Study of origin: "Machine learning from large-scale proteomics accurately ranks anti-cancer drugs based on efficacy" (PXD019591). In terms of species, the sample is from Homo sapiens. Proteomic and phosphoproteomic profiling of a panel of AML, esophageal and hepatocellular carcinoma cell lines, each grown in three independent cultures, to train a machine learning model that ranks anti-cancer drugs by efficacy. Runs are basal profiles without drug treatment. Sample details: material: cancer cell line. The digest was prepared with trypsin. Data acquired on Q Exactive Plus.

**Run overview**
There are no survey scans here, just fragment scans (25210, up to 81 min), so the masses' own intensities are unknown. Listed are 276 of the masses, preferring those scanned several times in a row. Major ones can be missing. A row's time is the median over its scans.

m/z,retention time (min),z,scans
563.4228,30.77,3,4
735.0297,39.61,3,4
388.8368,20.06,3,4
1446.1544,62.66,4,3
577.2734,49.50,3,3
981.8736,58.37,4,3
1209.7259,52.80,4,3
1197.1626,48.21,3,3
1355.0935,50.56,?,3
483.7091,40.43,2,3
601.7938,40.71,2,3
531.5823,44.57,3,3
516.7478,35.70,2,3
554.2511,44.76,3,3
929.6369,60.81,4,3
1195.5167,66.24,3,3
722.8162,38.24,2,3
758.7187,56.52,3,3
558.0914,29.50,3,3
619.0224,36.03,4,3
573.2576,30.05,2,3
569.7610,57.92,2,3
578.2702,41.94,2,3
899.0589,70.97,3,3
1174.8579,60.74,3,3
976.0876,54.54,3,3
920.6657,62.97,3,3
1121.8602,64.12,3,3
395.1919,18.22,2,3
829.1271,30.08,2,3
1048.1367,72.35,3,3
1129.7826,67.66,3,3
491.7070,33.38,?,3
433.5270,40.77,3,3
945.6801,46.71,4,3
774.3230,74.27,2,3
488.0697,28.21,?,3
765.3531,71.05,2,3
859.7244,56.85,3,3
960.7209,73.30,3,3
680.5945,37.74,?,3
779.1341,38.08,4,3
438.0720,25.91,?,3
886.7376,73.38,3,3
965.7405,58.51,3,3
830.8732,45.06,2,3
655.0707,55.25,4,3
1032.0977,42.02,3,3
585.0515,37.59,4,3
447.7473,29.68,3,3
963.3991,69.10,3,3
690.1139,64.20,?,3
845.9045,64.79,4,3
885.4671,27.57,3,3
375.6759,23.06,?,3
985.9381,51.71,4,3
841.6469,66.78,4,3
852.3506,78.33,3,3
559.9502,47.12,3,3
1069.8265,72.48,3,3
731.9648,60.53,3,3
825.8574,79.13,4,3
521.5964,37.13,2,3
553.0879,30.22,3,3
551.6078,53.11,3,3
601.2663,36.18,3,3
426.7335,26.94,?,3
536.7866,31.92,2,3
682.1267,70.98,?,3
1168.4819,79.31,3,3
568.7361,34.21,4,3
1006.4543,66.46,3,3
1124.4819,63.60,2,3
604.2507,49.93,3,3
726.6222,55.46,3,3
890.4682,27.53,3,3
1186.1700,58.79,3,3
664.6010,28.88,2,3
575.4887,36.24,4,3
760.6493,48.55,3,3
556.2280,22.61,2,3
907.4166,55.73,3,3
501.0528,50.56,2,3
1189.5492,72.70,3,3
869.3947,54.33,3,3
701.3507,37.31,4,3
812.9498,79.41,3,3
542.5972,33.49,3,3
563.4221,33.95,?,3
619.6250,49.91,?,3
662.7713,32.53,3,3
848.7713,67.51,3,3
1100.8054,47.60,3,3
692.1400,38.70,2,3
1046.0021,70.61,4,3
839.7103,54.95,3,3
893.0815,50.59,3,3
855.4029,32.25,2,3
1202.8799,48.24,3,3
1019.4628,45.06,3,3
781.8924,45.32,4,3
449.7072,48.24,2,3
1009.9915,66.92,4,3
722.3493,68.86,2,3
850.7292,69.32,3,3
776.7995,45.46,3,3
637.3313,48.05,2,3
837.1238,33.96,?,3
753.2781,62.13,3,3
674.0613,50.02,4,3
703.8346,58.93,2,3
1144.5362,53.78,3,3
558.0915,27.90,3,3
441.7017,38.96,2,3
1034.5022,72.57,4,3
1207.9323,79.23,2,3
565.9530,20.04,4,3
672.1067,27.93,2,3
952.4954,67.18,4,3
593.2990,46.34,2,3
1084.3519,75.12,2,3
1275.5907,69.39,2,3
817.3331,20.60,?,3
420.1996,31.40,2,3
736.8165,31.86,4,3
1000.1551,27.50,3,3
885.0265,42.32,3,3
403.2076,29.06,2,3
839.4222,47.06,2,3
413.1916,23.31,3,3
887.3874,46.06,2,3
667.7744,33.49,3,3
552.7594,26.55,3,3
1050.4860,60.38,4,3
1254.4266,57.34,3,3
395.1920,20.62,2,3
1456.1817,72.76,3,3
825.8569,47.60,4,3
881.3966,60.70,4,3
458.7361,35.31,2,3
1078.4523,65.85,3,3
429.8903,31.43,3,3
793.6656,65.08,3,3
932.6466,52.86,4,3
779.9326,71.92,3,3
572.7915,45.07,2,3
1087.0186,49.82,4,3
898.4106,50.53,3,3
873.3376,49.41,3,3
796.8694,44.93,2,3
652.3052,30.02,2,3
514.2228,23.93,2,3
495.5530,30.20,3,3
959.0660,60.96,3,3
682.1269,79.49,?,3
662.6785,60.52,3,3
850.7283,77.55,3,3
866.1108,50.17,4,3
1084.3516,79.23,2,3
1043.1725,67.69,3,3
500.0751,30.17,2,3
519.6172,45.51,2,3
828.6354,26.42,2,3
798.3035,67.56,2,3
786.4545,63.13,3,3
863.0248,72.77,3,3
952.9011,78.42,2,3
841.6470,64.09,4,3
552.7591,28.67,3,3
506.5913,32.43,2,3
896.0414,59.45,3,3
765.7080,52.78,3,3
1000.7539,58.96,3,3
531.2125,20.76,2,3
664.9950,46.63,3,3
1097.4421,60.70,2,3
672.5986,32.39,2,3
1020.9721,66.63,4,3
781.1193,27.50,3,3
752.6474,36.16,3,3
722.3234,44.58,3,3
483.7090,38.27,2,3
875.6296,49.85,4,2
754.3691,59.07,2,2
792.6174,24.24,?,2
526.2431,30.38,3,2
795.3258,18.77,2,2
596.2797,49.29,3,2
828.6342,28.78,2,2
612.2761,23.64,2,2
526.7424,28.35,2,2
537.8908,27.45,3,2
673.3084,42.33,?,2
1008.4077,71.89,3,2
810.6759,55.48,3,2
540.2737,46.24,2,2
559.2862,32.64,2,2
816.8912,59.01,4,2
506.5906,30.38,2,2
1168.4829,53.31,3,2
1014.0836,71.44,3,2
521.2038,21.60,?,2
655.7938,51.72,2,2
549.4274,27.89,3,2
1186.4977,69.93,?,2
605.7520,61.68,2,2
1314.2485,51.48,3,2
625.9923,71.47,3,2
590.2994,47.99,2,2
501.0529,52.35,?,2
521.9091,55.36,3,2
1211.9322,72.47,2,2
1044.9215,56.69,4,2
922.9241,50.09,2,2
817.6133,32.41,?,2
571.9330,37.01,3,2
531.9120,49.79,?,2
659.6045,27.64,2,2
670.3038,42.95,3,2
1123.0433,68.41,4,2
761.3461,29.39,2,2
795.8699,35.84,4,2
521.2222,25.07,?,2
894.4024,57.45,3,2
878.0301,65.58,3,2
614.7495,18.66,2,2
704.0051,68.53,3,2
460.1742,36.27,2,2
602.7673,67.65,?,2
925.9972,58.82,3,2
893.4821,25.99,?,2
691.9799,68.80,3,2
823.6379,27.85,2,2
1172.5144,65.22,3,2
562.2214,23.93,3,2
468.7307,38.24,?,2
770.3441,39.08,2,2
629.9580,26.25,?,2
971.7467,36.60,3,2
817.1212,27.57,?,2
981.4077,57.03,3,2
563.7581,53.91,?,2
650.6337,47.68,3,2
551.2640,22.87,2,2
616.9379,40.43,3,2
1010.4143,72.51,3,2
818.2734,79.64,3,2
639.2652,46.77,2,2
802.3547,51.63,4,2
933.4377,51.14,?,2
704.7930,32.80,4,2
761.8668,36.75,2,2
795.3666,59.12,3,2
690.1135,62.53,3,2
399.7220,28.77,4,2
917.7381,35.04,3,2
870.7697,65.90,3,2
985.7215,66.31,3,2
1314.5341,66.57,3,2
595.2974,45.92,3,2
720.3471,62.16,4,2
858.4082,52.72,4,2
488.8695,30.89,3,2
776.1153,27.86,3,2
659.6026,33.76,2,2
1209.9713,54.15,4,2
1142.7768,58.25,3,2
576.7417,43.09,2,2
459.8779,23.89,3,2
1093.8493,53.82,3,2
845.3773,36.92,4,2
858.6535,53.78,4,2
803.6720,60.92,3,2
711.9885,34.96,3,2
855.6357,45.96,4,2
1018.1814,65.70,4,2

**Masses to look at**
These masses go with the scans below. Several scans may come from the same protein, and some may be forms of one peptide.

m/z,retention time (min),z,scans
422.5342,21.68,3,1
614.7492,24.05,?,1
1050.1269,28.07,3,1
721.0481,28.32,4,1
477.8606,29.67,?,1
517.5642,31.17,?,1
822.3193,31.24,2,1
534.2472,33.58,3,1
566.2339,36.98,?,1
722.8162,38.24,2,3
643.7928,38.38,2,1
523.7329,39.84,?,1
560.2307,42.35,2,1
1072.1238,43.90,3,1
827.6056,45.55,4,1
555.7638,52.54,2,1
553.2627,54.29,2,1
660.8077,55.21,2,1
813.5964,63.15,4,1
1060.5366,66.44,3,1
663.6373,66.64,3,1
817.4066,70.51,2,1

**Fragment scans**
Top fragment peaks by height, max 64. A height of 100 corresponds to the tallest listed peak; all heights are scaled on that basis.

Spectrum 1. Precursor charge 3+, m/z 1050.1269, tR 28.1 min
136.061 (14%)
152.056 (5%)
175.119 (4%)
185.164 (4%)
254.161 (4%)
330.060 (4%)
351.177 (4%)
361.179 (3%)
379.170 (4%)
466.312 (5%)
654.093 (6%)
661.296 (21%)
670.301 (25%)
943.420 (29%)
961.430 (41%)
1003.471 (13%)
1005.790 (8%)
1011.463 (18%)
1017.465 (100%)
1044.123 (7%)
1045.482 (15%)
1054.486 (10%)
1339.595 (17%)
Peptide matches:
1) LVPRPGS[+79.9663]GSSSGSSNSGSQPGSHPGSQSGSGER - 5%
2) LVPRPGSGS[+79.9663]SSGSSNSGSQPGSHPGSQSGSGER - 5%
3) LVPRPGSGSS[+79.9663]SGSSNSGSQPGSHPGSQSGSGER - 5%
4) LVPRPGSGSSS[+79.9663]GSSNSGSQPGSHPGSQSGSGER - 5%
5) other - 80%
Assignments, taking the likeliest candidate: 1017.465 p-H3PO4³⁺, 961.430 y10, 943.420 y10-H2O, 670.301 y14²⁺, 661.296 y14-H2O²⁺, 1339.595 y14, 1045.482 b23-H3PO4²⁺, 1044.123 p-H2O³⁺, 466.312 b4, 379.170 int. PGSH, 185.164 a2, 254.161 int. PR, 175.119 y1, 361.179 y3

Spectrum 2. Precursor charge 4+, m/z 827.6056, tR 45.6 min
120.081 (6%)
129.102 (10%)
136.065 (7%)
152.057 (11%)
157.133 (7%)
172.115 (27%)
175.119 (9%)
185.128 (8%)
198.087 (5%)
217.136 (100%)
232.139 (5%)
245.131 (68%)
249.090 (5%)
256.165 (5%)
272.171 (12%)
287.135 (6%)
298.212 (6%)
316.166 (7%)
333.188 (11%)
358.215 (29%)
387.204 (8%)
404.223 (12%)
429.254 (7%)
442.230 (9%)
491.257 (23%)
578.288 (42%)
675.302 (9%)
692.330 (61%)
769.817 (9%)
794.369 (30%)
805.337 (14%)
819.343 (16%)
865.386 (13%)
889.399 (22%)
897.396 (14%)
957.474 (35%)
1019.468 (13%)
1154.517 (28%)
Peptide matches:
1) MLLAAGSAASGNNHRDDDTASVT[+79.9663]S[+79.9663]LNSSATGR - 20%
2) MLLAAGSAASGNNHRDDDTAS[+79.9663]VTS[+79.9663]LNSSATGR - 10%
3) MLLAAGSAASGNNHRDDDTAS[+79.9663]VT[+79.9663]SLNSSATGR - 10%
4) MLLAAGS[+79.9663]AASGNNHRDDDTASVT[+79.9663]SLNSSATGR - 10%
5) other - 50%
Assignments, taking the likeliest candidate: 217.136 a2, 245.131 b2, 692.330 y7, 578.288 y6, 358.215 b3, 1154.517 y11-H3PO4, 491.257 y5, 404.223 y4, 333.188 y3, 175.119 y1, 675.302 y7-NH3, 185.128 int. LA, 429.254 b4, 157.133 int. LA-CO, 316.166 y3-NH3, 287.135 int. AAGS, 298.212 int. LLA, 256.165 int. LAA, 232.139 y2

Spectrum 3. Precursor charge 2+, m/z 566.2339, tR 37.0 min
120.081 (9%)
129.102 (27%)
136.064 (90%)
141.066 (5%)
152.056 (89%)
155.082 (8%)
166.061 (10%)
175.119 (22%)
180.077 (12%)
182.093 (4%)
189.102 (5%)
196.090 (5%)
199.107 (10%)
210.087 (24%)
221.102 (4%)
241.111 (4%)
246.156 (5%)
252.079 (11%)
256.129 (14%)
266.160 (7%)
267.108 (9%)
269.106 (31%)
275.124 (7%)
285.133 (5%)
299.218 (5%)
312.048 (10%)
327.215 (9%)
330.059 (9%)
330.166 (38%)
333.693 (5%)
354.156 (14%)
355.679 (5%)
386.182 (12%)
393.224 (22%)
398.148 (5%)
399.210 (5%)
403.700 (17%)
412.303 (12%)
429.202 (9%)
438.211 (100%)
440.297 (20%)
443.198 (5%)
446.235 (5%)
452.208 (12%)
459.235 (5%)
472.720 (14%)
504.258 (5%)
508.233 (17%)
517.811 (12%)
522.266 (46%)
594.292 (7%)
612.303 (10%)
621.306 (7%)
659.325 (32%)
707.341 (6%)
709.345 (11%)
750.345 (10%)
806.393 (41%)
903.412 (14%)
Peptide matches:
1) ASS[+79.9663]FHEFAR - 80%
2) AS[+79.9663]SFHEFAR - 15%
Assignments, taking the likeliest candidate: 438.211 y7-H3PO4²⁺, 522.266 y4, 806.393 y6, 330.166 y5²⁺, 659.325 y5, 393.224 y3, 175.119 y1, 403.700 y6²⁺, 120.081 F immonium, 504.258 y4-H2O, 246.156 y2, 141.066 b2-H2O

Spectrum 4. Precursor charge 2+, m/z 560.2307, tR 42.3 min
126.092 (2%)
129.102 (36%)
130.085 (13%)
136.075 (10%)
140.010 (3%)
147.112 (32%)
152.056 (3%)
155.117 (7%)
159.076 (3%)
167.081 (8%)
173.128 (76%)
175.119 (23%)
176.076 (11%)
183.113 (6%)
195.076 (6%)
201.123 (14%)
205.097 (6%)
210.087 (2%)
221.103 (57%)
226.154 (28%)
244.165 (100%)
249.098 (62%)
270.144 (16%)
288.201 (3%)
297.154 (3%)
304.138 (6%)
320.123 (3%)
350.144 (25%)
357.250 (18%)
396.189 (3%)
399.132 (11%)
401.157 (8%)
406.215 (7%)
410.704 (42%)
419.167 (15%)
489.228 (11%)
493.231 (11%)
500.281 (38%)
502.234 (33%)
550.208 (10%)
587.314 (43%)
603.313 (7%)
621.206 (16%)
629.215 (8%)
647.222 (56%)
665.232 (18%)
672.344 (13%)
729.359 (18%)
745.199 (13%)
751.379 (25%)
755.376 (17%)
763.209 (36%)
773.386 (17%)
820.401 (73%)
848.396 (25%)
Peptide matches:
1) [-17.0265]-QHTS[+79.9663]MDLPK - 99%
Assignments: 244.165 y2, 249.098 b2, 221.103 a2, 763.209 b6, 129.102 y1-H2O, 147.112 y1, 226.154 y2-H2O, 350.144 b3, 357.250 y3, 665.232 b6-H3PO4, 773.386 y7-H3PO4, 419.167 b4-H3PO4, 672.344 y6-H3PO4, 745.199 b6-H2O, 130.085 y1-NH3, 550.208 b5-H3PO4, 603.313 y5, 210.087 b4-H3PO4²⁺

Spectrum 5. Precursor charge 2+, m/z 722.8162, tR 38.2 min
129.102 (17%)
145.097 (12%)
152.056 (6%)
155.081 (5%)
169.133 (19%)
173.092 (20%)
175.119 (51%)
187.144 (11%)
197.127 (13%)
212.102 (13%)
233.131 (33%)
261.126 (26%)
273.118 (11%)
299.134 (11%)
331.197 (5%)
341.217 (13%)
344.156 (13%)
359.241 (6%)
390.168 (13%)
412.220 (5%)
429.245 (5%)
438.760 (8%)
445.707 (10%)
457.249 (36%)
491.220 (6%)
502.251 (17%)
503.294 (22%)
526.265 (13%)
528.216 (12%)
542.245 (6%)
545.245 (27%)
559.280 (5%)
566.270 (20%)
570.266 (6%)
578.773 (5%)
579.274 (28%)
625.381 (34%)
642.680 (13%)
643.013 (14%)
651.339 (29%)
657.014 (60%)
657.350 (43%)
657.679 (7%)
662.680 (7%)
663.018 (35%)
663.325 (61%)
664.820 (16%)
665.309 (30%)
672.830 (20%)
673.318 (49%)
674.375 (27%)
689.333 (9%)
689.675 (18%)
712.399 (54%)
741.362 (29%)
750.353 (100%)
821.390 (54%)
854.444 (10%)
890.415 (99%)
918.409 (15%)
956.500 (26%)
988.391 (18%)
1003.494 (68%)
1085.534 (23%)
Peptide matches:
1) ATGNLS[+79.9663]ASC[+57.0215]GSALR - 99%
Assignments: 750.353 y7, 890.415 y9-H3PO4, 1003.494 y10-H3PO4, 663.325 y6, 821.390 y8, 175.119 y1, 503.294 y5, 173.092 b2, 988.391 y9, 502.251 y10-H3PO4²⁺, 526.265 b6-H3PO4, 344.156 b4, 212.102 b3-H2O, 145.097 a2, 273.118 int. TGN, 445.707 y9-H3PO4²⁺, 359.241 y3, 155.081 b2-H2O, 559.280 y11-H3PO4²⁺, 429.245 y4-NH3

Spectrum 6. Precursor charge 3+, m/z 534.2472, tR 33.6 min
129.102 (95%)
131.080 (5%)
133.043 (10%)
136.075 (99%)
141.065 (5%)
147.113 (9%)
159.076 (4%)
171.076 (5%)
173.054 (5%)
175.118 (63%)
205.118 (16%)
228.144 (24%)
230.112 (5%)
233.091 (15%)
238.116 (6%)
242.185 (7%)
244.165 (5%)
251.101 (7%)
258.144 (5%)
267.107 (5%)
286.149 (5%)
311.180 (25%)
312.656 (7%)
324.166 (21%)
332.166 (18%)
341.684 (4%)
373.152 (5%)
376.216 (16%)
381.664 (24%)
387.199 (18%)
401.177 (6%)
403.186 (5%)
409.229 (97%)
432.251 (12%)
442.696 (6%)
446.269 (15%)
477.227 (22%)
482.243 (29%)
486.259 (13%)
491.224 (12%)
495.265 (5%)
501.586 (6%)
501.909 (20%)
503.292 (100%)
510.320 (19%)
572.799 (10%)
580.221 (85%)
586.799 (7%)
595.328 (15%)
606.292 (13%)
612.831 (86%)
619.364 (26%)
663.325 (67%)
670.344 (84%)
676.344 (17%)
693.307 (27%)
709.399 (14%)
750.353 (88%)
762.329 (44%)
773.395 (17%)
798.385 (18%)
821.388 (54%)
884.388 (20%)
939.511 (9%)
Against scan 5, this peptide measures about 156.10 Da heavier. Recurring here: that scan's y1, y5, y6, y7 and y8.
Peptide matches:
1) RAT[+79.9663]GNLSASC[+57.0215]GSALR - 99%
Assignments: 503.292 y5, 750.353 y7, 580.221 b5, 663.325 y6, 175.118 y1, 821.388 y8, 762.329 b7-H2O, 482.243 b5-H3PO4, 693.307 b6, 311.180 b3-H3PO4, 228.144 b2, 381.664 b7-H2O²⁺, 332.166 y6²⁺, 595.328 b6-H3PO4, 446.269 y4, 133.043 C(cam) immonium, 501.586 p-H3PO4³⁺, 141.065 int. SA-H2O, 131.080 int. SA-CO, 159.076 int. SA, 341.684 b7-H3PO4²⁺

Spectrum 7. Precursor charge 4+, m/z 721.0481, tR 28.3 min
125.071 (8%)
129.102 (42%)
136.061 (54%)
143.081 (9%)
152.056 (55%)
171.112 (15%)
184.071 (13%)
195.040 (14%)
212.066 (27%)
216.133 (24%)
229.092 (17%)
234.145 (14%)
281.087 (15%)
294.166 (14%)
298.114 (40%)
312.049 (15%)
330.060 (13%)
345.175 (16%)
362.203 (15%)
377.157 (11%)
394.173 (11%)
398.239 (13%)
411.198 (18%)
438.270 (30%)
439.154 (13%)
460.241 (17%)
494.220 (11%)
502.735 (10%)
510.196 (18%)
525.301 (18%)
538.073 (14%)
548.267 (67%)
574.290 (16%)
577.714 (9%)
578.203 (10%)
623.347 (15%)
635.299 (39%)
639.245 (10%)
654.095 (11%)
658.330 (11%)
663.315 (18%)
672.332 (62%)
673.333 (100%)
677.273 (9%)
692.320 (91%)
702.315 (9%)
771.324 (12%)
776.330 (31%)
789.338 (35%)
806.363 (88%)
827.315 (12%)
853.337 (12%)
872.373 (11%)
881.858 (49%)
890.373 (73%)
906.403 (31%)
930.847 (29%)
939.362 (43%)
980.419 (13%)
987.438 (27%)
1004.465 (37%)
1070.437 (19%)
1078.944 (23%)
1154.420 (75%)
Peptide matches:
1) NNS[+79.9663]LSKPDDSTEAHEGDPTNGSGEQSK - 50%
2) NNSLSKPDDS[+79.9663]TEAHEGDPTNGSGEQSK - 40%
Assignments, taking the likeliest candidate: 692.320 y7, 806.363 y8, 548.267 y5, 939.362 b17²⁺, 129.102 y1-H2O, 298.114 b3-H3PO4, 635.299 y6, 1004.465 y10, 789.338 y8-NH3, 930.847 b17-NH3²⁺, 987.438 y10-NH3, 212.066 b2-NH3, 216.133 y2-H2O, 1070.437 y21-H2O²⁺, 411.198 b4-H3PO4, 229.092 b2, 345.175 y3-NH3, 281.087 int. S[+79.9663]L, 362.203 y3, 234.145 y2, 439.154 int. HEGD, 853.337 b15²⁺, 494.220 y10-NH3²⁺, 872.373 y17²⁺, 502.735 y10²⁺

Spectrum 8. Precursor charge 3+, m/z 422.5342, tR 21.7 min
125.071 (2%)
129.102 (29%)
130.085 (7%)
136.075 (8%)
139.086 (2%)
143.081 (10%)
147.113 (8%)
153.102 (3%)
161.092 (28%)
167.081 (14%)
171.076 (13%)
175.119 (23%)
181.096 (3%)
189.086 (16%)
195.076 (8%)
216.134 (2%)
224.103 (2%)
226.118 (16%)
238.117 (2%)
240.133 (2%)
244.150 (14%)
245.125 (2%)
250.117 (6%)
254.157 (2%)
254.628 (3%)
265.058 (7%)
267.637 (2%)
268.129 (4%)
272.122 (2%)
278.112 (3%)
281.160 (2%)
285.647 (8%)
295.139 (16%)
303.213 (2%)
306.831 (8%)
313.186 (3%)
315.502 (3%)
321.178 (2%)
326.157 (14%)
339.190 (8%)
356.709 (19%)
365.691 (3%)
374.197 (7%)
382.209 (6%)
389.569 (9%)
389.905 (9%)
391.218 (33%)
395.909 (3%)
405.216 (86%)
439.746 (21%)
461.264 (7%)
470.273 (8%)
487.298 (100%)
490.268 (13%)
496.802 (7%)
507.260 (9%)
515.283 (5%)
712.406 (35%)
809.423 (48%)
Peptide matches:
1) TSTPS[+79.9663]PQPSKR - 99%
Assignments: 487.298 y4, 712.406 y6, 391.218 y7-H3PO4²⁺, 161.092 a2, 175.119 y1, 439.746 y8-H3PO4²⁺, 356.709 y6²⁺, 189.086 b2, 226.118 int. PQ, 244.150 y4²⁺, 326.157 y8³⁺, 171.076 b2-H2O, 490.268 y9-H3PO4²⁺, 470.273 y4-NH3, 265.058 int. PS[+79.9663], 313.186 int. PSK, 216.134 int. SK, 272.122 b3-H2O, 303.213 y2

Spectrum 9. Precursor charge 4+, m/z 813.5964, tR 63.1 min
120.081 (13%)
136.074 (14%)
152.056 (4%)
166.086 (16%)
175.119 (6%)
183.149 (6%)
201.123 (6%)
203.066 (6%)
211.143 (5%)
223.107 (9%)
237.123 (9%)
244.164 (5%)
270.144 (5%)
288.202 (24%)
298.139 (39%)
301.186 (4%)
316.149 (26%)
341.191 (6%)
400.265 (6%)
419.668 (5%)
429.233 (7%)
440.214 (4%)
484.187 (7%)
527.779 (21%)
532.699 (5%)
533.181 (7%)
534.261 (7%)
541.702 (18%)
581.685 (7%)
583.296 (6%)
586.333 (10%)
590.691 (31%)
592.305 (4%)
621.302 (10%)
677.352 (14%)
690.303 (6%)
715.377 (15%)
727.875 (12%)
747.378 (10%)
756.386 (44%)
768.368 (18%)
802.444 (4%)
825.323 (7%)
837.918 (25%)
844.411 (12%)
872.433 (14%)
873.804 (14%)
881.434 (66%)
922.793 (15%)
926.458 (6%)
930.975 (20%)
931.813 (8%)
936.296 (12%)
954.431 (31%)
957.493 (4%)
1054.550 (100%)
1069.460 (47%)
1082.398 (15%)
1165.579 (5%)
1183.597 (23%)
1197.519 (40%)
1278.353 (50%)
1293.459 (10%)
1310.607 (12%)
Peptide matches:
1) [+42.0106]-AARDS[+79.9663]DS[+79.9663]EEDLVSYGTGLEPLEEGERPK - 99%
Assignments: 1054.550 y9, 881.434 y16²⁺, 1278.353 b10, 756.386 y14²⁺, 590.691 b10-H3PO4²⁺, 837.918 y15²⁺, 1183.597 y10, 527.779 y9²⁺, 930.975 y17²⁺, 715.377 y6, 677.352 y12²⁺, 136.074 Y immonium, 872.433 y16-H2O²⁺, 727.875 y13²⁺, 936.296 b8-H3PO4, 844.411 y7, 586.333 y5, 747.378 y14-H2O²⁺, 1293.459 b11-H3PO4, 533.181 b9-H3PO4²⁺, 583.296 y10-H2O²⁺, 341.191 b3, 400.265 y3, 183.149 int. PL-CO, 1165.579 y10-H2O, 244.164 y2, 211.143 int. PL, 592.305 y10²⁺, 957.493 y8

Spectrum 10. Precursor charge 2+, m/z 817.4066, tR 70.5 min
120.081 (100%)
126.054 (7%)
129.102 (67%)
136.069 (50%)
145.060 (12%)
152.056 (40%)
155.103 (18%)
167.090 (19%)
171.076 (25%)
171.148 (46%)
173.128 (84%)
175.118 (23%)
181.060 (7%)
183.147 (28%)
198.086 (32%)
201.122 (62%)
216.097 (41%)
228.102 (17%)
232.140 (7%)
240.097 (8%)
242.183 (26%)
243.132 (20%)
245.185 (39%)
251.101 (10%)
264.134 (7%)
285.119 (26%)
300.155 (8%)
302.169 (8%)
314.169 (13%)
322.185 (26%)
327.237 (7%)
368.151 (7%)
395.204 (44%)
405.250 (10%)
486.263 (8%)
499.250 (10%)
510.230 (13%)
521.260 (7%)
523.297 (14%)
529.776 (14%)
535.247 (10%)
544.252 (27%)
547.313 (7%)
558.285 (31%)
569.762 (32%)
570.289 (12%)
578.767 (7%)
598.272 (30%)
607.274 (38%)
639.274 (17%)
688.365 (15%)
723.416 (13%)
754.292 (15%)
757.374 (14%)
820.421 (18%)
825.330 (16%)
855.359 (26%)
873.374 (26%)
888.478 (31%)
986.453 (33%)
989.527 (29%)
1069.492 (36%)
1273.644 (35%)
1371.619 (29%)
Peptide matches:
1) KLSFT[+79.9663]ESLTSGASLL - 50%
2) KLS[+79.9663]FTESLTSGASLL - 35%
3) other - 15%
Assignments, taking the likeliest candidate: 120.081 F immonium, 216.097 int. SGA, 245.185 y2, 607.274 b11-H2O²⁺, 1069.492 b9-H2O, 986.453 b8, 198.086 int. SGA-H2O, 888.478 b8-H3PO4, 989.527 b9-H3PO4, 1371.619 b13-H2O, 544.252 b9²⁺, 855.359 b7-H2O, 873.374 b7, 242.183 b2, 639.274 b5-H2O, 688.365 b6-H3PO4, 535.247 b9-H2O²⁺, 302.169 int. SLT, 578.767 b10-H2O²⁺, 547.313 y6

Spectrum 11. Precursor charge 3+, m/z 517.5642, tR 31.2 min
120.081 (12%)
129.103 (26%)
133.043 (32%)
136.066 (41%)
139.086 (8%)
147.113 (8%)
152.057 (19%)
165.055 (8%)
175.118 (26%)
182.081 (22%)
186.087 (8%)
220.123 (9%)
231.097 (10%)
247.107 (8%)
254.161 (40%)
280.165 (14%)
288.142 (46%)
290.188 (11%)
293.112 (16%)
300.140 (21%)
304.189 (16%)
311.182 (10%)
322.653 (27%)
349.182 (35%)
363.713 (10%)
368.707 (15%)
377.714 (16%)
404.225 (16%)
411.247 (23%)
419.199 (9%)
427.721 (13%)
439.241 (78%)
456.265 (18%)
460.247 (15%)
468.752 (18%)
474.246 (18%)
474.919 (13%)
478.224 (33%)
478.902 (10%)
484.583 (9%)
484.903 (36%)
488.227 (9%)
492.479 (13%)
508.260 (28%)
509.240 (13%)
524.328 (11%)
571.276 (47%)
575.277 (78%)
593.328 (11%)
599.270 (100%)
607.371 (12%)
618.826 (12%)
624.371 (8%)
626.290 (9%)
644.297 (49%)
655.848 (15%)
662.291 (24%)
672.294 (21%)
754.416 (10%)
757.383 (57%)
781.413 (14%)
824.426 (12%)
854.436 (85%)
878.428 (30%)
Peptide matches:
1) RPGQC[+57.0215]PLS[+79.9663]PESSR - 99%
Assignments: 599.270 b5, 854.436 y8-H3PO4, 439.241 b4, 575.277 y5, 757.383 y7-H3PO4, 644.297 y6-H3PO4, 571.276 a5, 288.142 y5²⁺, 254.161 b2, 484.903 p-H3PO4³⁺, 349.182 y3, 478.224 y4, 133.043 C(cam) immonium, 878.428 b8-H3PO4, 322.653 y6-H3PO4²⁺, 175.118 y1, 411.247 a4, 300.140 b5²⁺, 427.721 y8-H3PO4²⁺, 311.182 b3, 220.123 b4²⁺, 186.087 int. GQ

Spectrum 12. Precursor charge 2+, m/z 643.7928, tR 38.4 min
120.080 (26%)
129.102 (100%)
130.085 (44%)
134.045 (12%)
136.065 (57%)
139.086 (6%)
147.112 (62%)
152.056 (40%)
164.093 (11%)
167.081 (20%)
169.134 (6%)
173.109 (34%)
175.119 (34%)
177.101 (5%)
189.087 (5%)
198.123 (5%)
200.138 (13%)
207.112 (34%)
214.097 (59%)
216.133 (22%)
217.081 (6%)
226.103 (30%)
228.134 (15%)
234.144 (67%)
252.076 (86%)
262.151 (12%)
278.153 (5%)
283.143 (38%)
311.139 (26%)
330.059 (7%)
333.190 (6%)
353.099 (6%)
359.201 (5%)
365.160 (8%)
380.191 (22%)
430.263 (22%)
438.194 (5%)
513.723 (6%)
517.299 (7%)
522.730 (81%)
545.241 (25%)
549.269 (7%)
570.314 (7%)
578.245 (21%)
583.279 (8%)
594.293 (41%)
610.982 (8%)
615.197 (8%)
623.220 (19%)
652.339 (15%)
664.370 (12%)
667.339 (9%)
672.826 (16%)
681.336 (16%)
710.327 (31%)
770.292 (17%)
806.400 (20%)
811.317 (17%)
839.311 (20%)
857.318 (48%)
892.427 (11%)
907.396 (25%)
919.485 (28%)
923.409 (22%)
Peptide matches:
1) IEHY[+79.9663]FSPVSK - 99%
Assignments: 129.102 y1-H2O, 522.730 y8²⁺, 234.144 y2, 147.112 y1, 857.318 b6, 130.085 y1-NH3, 120.080 F immonium, 907.396 y7, 430.263 y4, 216.133 y2-H2O, 380.191 b3, 578.245 y9-H2O²⁺, 839.311 b6-H2O, 623.220 b4, 770.292 b5, 664.370 y6, 615.197 int. HY[+79.9663]FS, 517.299 y5, 513.723 y8-H2O²⁺

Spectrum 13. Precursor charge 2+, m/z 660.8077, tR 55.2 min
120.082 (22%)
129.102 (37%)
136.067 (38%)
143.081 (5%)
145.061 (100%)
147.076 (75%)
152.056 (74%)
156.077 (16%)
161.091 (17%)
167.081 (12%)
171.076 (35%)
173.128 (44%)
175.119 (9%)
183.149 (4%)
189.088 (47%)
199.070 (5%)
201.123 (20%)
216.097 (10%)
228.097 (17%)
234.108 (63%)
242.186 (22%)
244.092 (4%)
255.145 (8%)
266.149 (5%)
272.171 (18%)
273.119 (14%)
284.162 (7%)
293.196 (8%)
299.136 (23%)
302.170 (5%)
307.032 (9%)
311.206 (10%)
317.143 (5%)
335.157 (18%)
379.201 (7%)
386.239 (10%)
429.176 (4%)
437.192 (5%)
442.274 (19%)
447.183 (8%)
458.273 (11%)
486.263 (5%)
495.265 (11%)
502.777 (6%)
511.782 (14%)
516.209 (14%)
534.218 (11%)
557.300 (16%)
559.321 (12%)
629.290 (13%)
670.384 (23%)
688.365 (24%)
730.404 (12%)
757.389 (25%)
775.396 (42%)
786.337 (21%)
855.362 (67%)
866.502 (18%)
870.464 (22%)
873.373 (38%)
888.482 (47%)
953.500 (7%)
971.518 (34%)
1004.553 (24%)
Peptide matches:
1) KLS[+79.9663]FTESLTSGA - 85%
2) KLSFT[+79.9663]ESLTSGA - 15%
Assignments, taking the likeliest candidate: 147.076 y2, 855.362 b7-H2O, 234.108 y3, 888.482 b8-H3PO4, 775.396 b7-H3PO4, 873.373 b7, 688.365 b6-H3PO4, 242.186 b2, 120.082 F immonium, 786.337 b6, 335.157 y4, 559.321 b5-H3PO4, 495.265 b9-H3PO4²⁺, 458.273 b4-H3PO4, 311.206 b3-H3PO4, 216.097 y3-H2O, 284.162 int. SLT-H2O, 317.143 y4-H2O, 437.192 b7²⁺, 302.170 int. SLT

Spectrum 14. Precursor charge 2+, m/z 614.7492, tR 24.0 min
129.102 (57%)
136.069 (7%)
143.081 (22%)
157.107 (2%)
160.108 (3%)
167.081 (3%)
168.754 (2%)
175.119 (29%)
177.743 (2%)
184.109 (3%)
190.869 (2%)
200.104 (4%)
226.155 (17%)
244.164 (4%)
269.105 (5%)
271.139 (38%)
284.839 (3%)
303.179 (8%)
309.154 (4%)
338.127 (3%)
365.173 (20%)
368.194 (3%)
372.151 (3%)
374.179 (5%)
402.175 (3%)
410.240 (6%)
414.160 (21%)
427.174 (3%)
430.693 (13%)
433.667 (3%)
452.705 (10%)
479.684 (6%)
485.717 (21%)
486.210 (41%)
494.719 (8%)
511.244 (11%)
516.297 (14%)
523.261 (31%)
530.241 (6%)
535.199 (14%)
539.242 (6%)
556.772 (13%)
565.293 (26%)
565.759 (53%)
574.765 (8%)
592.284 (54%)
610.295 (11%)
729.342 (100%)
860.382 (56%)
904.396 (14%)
Peptide matches:
1) AAQMHS[+79.9663]GYQR - 99%
Assignments: 729.342 y6-H3PO4, 860.382 y7-H3PO4, 592.284 y5-H3PO4, 565.759 p-H3PO4²⁺, 271.139 b3, 523.261 y4, 175.119 y1, 143.081 b2, 414.160 y6²⁺, 365.173 y6-H3PO4²⁺, 535.199 y8-NH3²⁺, 430.693 y7-H3PO4²⁺, 511.244 a5, 303.179 y2, 494.719 y8-H3PO4²⁺, 539.242 b5, 530.241 y9-H3PO4²⁺, 479.684 y7²⁺, 269.105 int. MH, 200.104 int. AQ, 402.175 b4, 157.107 y1-H2O

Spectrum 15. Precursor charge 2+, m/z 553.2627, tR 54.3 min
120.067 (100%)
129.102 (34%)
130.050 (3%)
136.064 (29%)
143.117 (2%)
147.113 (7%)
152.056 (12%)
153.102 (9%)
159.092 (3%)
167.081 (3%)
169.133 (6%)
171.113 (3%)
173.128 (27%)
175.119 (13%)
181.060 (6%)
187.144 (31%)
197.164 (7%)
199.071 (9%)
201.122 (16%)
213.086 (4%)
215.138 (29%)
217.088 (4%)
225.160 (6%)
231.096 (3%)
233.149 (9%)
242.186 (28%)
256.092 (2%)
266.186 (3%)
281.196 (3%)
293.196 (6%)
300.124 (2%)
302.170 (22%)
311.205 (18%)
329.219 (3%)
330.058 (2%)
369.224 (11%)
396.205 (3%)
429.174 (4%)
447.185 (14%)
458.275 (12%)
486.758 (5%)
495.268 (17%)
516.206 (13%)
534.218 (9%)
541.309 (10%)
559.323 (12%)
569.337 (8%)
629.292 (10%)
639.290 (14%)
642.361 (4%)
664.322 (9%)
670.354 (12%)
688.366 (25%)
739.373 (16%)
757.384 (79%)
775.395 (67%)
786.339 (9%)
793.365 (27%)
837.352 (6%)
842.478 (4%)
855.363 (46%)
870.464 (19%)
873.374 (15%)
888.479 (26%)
Relative to scan 13, this peptide measures about 215.09 Da lighter. The peaks in common include scan 13's b2, b6 and b7. Moved by the same mass: scan 13's y4 to 120.067 (y1 here).
Peptide matches:
1) KLS[+79.9663]FTESLT - 85%
2) KLSFT[+79.9663]ESLT - 15%
Assignments, taking the likeliest candidate: 120.067 y1, 775.395 b7-H3PO4, 855.363 b7-H2O, 215.138 y2-H2O, 242.186 b2, 173.128 int. SL-CO, 888.479 b8-H3PO4, 688.366 b6-H3PO4, 302.170 y3-H2O, 311.205 b3-H3PO4, 201.122 int. SL, 873.374 b7, 639.290 b5-H2O, 559.323 b5-H3PO4, 458.275 b4-H3PO4, 233.149 y2, 786.339 b6, 225.160 b2-NH3, 213.086 int. TE-H2O, 231.096 int. TE

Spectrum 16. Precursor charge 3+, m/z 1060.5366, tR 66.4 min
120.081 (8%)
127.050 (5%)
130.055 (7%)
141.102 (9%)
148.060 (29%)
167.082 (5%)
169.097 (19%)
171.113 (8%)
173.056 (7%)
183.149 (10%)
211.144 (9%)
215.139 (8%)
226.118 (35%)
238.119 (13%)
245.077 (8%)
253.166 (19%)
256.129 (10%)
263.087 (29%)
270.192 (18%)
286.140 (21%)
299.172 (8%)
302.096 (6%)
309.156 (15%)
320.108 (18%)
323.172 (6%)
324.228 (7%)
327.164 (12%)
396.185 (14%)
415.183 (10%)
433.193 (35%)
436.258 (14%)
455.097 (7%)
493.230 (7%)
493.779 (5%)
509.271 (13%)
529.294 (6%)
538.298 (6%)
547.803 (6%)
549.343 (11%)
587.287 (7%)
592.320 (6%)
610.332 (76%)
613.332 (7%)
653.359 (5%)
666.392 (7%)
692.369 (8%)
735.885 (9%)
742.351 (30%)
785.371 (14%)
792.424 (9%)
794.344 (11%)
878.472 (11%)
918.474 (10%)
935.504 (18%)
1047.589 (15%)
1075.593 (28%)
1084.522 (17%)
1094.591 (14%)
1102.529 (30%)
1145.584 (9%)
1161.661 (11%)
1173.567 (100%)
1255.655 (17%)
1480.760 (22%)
Peptide matches:
1) IRPSSS[+79.9663]PPTVAPASASLPQPILSNQGILGDE - 60%
2) IRPSS[+79.9663]SPPTVAPASASLPQPILSNQGILGDE - 15%
3) IRPS[+79.9663]SSPPTVAPASASLPQPILSNQGILGDE - 15%
Assignments, taking the likeliest candidate: 1173.567 b11, 610.332 b6-H3PO4, 433.193 y4, 226.118 int. PQ, 1102.529 b10, 148.060 y1, 263.087 y2, 1075.593 b11-H3PO4, 1480.760 y14, 286.140 int. LGD, 253.166 b2-NH3, 169.097 int. AP, 320.108 y3, 270.192 b2, 1255.655 y12, 1084.522 b10-H2O, 785.371 b16-NH3²⁺, 436.258 int. LPQP, 238.119 int. PAS-H2O, 327.164 int. APAS, 549.343 int. PQPIL, 256.129 int. PAS, 183.149 int. LP-CO, 415.183 y4-H2O, 211.144 int. LP, 141.102 int. AP-CO, 171.113 int. VA, 245.077 y2-H2O, 299.172 int. QGI, 173.056 int. GD, 324.228 int. PIL, 493.230 b9-H2O²⁺, 587.287 b11²⁺, 302.096 y3-H2O, 323.172 int. PQP, 538.298 b11-H3PO4²⁺, 653.359 int. PILSNQ

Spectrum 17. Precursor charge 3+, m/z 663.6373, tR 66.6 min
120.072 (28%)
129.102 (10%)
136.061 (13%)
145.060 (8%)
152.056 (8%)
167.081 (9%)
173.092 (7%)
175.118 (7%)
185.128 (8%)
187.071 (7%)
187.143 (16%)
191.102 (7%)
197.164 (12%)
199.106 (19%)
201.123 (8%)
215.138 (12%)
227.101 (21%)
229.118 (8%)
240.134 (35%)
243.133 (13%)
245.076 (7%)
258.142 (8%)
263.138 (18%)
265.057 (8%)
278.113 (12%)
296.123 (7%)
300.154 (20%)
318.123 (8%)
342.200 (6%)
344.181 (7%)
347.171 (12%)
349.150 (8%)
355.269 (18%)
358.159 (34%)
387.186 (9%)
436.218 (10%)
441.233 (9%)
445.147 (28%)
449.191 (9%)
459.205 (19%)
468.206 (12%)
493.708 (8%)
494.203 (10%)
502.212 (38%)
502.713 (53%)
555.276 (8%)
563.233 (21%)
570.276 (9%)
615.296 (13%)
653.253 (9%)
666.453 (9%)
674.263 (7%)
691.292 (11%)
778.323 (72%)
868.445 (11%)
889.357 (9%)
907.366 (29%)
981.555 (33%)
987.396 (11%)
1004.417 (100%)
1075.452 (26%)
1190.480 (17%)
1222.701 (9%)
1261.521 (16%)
Peptide matches:
1) [+43.0058]-TLEDILADAPESQNNC[+57.0215]R - 90%
Assignments: 1004.417 y8, 778.323 y6, 502.713 y8²⁺, 502.212 b4, 240.134 b2-H2O, 358.159 int. LED, 907.366 y7, 1075.452 y9, 563.233 y4, 227.101 int. PE, 300.154 int. LAD, 199.106 int. PE-CO, 1190.480 y10, 1261.521 y11, 243.133 int. LE, 615.296 b5, 215.138 int. LE-CO, 987.396 y8-NH3, 691.292 y5, 494.203 y8-NH3²⁺, 387.186 b3, 449.191 y3, 889.357 y7-H2O, 201.123 int. DI-CO, 145.060 b1, 493.708 y8-H2O²⁺, 318.123 y2-NH3, 258.142 b2, 229.118 int. DI, 185.128 int. LA, 187.071 int. AD, 175.118 y1, 245.076 int. ED, 674.263 y5-NH3, 342.200 int. DIL

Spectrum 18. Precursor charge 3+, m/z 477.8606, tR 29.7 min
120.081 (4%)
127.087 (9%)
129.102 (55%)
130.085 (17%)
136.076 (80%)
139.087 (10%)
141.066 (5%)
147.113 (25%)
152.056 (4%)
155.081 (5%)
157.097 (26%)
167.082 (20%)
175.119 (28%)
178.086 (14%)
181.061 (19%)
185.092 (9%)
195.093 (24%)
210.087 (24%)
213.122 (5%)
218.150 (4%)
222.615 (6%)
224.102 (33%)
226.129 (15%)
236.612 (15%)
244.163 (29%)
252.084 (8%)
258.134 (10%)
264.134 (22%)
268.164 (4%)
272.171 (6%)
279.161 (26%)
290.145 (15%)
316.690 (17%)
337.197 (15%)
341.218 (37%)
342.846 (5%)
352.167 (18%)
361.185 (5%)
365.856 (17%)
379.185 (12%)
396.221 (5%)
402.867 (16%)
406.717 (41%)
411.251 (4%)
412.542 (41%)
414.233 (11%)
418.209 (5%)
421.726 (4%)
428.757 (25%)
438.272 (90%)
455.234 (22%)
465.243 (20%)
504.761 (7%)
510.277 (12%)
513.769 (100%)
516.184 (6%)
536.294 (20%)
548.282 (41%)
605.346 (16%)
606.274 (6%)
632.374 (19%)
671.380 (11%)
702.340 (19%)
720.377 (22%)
Peptide matches:
1) S[+79.9663]AS[+79.9663]PSVGEERPR - 99%
Assignments: 513.769 y9²⁺, 548.282 y10-H3PO4²⁺, 175.119 y1, 279.161 y4²⁺, 465.243 y8²⁺, 504.761 y9-H2O²⁺, 272.171 y2, 141.066 b2-H3PO4, 342.846 y9³⁺, 421.726 y7²⁺

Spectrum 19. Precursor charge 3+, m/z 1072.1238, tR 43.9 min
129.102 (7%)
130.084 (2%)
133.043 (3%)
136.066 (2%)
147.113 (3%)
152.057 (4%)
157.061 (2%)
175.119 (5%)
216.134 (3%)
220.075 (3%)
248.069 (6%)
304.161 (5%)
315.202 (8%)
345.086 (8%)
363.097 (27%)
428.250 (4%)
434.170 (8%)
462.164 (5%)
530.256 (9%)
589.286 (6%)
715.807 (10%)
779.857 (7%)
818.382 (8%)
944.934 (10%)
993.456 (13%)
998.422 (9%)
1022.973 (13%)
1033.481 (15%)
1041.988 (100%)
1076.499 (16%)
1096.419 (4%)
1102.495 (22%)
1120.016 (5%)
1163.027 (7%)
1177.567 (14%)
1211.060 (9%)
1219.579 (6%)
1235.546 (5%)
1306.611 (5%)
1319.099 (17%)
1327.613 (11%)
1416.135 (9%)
Peptide matches:
1) C[+57.0215]SDVSELSSS[+79.9663]PPGPYHQEPYVC[+57.0215]KPEER - 98%
Assignments: 1041.988 y17²⁺, 363.097 b3, 1076.499 y18-H3PO4²⁺, 1033.481 y17-NH3²⁺, 1177.567 y9, 993.456 y16²⁺, 944.934 y15²⁺, 530.256 y4, 434.170 a4, 818.382 y6, 345.086 b3-H2O, 589.286 y9²⁺, 248.069 b2, 1120.016 y19-H3PO4²⁺, 1306.611 y10, 175.119 y1, 462.164 b4, 304.161 y2, 220.075 a2, 133.043 a1

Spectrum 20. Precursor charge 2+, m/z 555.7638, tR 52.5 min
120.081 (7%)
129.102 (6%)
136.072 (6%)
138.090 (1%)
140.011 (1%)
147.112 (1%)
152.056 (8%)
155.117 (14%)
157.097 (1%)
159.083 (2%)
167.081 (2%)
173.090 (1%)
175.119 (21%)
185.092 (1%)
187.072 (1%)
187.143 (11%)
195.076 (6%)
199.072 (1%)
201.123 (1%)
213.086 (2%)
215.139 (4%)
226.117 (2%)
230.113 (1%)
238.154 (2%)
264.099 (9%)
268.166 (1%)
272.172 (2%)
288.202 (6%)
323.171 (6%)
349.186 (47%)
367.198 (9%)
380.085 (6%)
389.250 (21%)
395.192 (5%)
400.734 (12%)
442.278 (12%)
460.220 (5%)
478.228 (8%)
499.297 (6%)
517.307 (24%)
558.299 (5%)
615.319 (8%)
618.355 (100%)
Peptide matches:
1) [-17.0265]-QTS[+79.9663]ITQTIR - 90%
2) [-17.0265]-QT[+79.9663]SITQTIR - 5%
Assignments, taking the likeliest candidate: 618.355 y5, 517.307 y4, 389.250 y3, 175.119 y1, 400.734 y7-H3PO4²⁺, 187.143 int. IT-CO, 288.202 y2, 195.076 b2-H2O, 499.297 y4-H2O, 380.085 b3, 395.192 b4-H3PO4, 215.139 int. IT, 213.086 b2, 230.113 int. TQ, 185.092 a2

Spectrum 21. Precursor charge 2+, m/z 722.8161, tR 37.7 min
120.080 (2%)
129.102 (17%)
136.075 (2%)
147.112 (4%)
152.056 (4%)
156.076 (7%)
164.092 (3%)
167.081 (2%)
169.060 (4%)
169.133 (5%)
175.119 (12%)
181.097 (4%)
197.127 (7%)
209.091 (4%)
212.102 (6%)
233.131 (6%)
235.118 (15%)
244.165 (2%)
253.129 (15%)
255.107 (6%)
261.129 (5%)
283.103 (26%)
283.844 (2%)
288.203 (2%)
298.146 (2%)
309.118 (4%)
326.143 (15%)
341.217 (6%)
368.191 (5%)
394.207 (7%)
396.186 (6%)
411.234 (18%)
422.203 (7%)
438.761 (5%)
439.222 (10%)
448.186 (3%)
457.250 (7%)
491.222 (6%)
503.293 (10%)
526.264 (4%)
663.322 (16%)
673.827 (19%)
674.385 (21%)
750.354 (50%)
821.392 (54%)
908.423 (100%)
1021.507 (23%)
Same precursor as scan 5. A modification may sit on another residue here, which would move the fragments between the two sites. The peaks in common include that scan's y1, y5, y6, y7 and y8.
Peptide matches:
1) AT[+79.9663]GNLSASC[+57.0215]GSALR - 99%
Assignments: 908.423 y9, 821.392 y8, 750.354 y7, 1021.507 y10, 673.827 p-H3PO4²⁺, 663.322 y6, 326.143 b4-H3PO4, 175.119 y1, 503.293 y5, 212.102 b3-H3PO4, 526.264 b6-H3PO4, 288.203 y2

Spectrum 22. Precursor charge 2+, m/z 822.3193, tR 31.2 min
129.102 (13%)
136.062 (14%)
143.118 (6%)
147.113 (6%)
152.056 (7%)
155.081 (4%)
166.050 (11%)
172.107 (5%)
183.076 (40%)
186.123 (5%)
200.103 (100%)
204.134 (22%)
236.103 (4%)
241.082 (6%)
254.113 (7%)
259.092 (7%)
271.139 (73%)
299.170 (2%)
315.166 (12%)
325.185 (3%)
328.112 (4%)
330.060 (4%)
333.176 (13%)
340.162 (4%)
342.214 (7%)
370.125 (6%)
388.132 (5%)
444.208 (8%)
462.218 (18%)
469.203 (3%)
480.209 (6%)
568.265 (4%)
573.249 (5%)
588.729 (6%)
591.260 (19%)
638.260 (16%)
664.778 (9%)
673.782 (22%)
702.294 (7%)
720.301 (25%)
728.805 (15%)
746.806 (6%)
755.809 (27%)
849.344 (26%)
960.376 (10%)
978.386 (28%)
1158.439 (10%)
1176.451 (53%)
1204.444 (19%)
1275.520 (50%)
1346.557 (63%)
Peptide matches:
1) AQAVS[+79.9663]EEEEEEEGK - 99%
Assignments: 200.103 b2, 271.139 b3, 1346.557 y12-H3PO4, 1176.451 y10-H3PO4, 1275.520 y11-H3PO4, 183.076 b2-NH3, 978.386 y8, 849.344 y7, 720.301 y6, 204.134 y2, 673.782 y12-H3PO4²⁺, 591.260 y5, 462.218 y4, 638.260 y11-H3PO4²⁺, 129.102 y1-H2O, 333.176 y3, 315.166 y3-H2O, 960.376 y8-H2O, 444.208 y4-H2O, 259.092 int. EE, 702.294 y6-H2O, 254.113 b3-NH3, 588.729 y10-H3PO4²⁺, 370.125 int. EEE-H2O, 241.082 int. EE-H2O, 147.113 y1, 388.132 int. EEE, 573.249 y5-H2O, 186.123 y2-H2O, 172.107 a2, 568.265 b6-H3PO4, 299.170 int. QAV

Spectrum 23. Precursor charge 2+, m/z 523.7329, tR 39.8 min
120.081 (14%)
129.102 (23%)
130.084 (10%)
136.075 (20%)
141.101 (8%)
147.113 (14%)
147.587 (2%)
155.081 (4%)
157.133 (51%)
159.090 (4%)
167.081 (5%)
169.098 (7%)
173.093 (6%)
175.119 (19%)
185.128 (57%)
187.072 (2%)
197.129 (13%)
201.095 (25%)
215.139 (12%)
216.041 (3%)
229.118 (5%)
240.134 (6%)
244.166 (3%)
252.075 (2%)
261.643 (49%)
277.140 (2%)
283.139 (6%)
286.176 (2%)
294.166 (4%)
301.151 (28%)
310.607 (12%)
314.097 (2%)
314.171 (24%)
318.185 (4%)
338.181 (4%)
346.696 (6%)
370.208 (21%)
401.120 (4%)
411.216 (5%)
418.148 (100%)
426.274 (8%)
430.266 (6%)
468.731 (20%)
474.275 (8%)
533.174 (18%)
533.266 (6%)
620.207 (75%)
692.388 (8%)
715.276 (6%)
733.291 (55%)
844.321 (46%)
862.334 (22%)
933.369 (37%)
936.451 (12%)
Peptide matches:
1) LAELSDY[+79.9663]R - 99%
Assignments: 418.148 y2, 620.207 y4, 185.128 b2, 733.291 y5, 157.133 a2, 844.321 y6-H2O, 933.369 y7, 314.171 b3, 862.334 y6, 136.075 Y immonium, 175.119 y1, 533.174 y3, 310.607 y4²⁺, 715.276 y5-H2O, 401.120 y2-NH3, 216.041 Y(ph) immonium, 286.176 a3

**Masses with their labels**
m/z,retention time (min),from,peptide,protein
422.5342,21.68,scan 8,TSTPS[+79.9663]PQPSKR,SMC5
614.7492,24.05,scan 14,AAQMHS[+79.9663]GYQR,RBM14
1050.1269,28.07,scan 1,LVPRPGS[+79.9663]GSSSGSSNSGSQPGSHPGSQSGSGER (only a guess),"MAP4K4, if the peptide is right"
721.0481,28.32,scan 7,NNS[+79.9663]LSKPDDSTEAHEGDPTNGSGEQSK (site uncertain),SAMSN1
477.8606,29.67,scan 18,S[+79.9663]AS[+79.9663]PSVGEERPR,PHRF1
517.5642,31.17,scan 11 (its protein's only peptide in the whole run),RPGQC[+57.0215]PLS[+79.9663]PESSR,TSPOAP1 (rests on one peptide)
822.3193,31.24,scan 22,AQAVS[+79.9663]EEEEEEEGK,DDX24
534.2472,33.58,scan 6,RAT[+79.9663]GNLSASC[+57.0215]GSALR,RUFY1
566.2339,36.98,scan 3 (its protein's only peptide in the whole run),ASS[+79.9663]FHEFAR (site uncertain),TBC1D22B (rests on one peptide)
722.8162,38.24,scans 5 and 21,ATGNLS[+79.9663]ASC[+57.0215]GSALR,RUFY1
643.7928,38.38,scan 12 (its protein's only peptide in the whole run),IEHY[+79.9663]FSPVSK,FAM111A (rests on one peptide)
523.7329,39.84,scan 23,LAELSDY[+79.9663]R,RBM14
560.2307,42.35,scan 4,[-17.0265]-QHTS[+79.9663]MDLPK,RBM10
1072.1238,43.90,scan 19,C[+57.0215]SDVSELSSS[+79.9663]PPGPYHQEPYVC[+57.0215]KPEER,PRKAB1
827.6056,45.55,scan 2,MLLAAGSAASGNNHRDDDTASVT[+79.9663]S[+79.9663]LNSSATGR (only a guess),"TAF1, if the peptide is right"
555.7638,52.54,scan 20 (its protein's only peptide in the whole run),[-17.0265]-QTS[+79.9663]ITQTIR (site uncertain),RHBDF1 (rests on one peptide)
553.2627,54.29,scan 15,KLS[+79.9663]FTESLT (site uncertain),NFKB1
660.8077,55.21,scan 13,KLS[+79.9663]FTESLTSGA (site uncertain),NFKB1
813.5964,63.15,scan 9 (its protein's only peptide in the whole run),[+42.0106]-AARDS[+79.9663]DS[+79.9663]EEDLVSYGTGLEPLEEGERPK,GPATCH1 (rests on one peptide)
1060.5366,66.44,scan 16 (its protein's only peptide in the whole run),IRPSSS[+79.9663]PPTVAPASASLPQPILSNQGILGDE (site uncertain),NISCH (rests on one peptide)
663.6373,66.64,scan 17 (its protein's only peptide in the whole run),[+43.0058]-TLEDILADAPESQNNC[+57.0215]R,STING1 (rests on one peptide)
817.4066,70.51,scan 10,KLSFT[+79.9663]ESLTSGASLL (site uncertain),NFKB1

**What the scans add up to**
- Scans 5, 6 and 21: 2 peptides of RUN and FYVE domain-containing protein 1 (RUFY1, Q96T51). These scans cover residues 72-86 of its 708 residues.
- Scans 10, 13 and 15: 3 peptides of Nuclear factor NF-kappa-B p105 subunit (NFKB1, P19838). These scans cover residues 935-949 of its 968 residues.
- Scans 14 and 23: 2 peptides of RNA-binding protein 14 (RBM14, Q96PK6). These scans cover residues 608-615 and 658-667 of its 669 residues.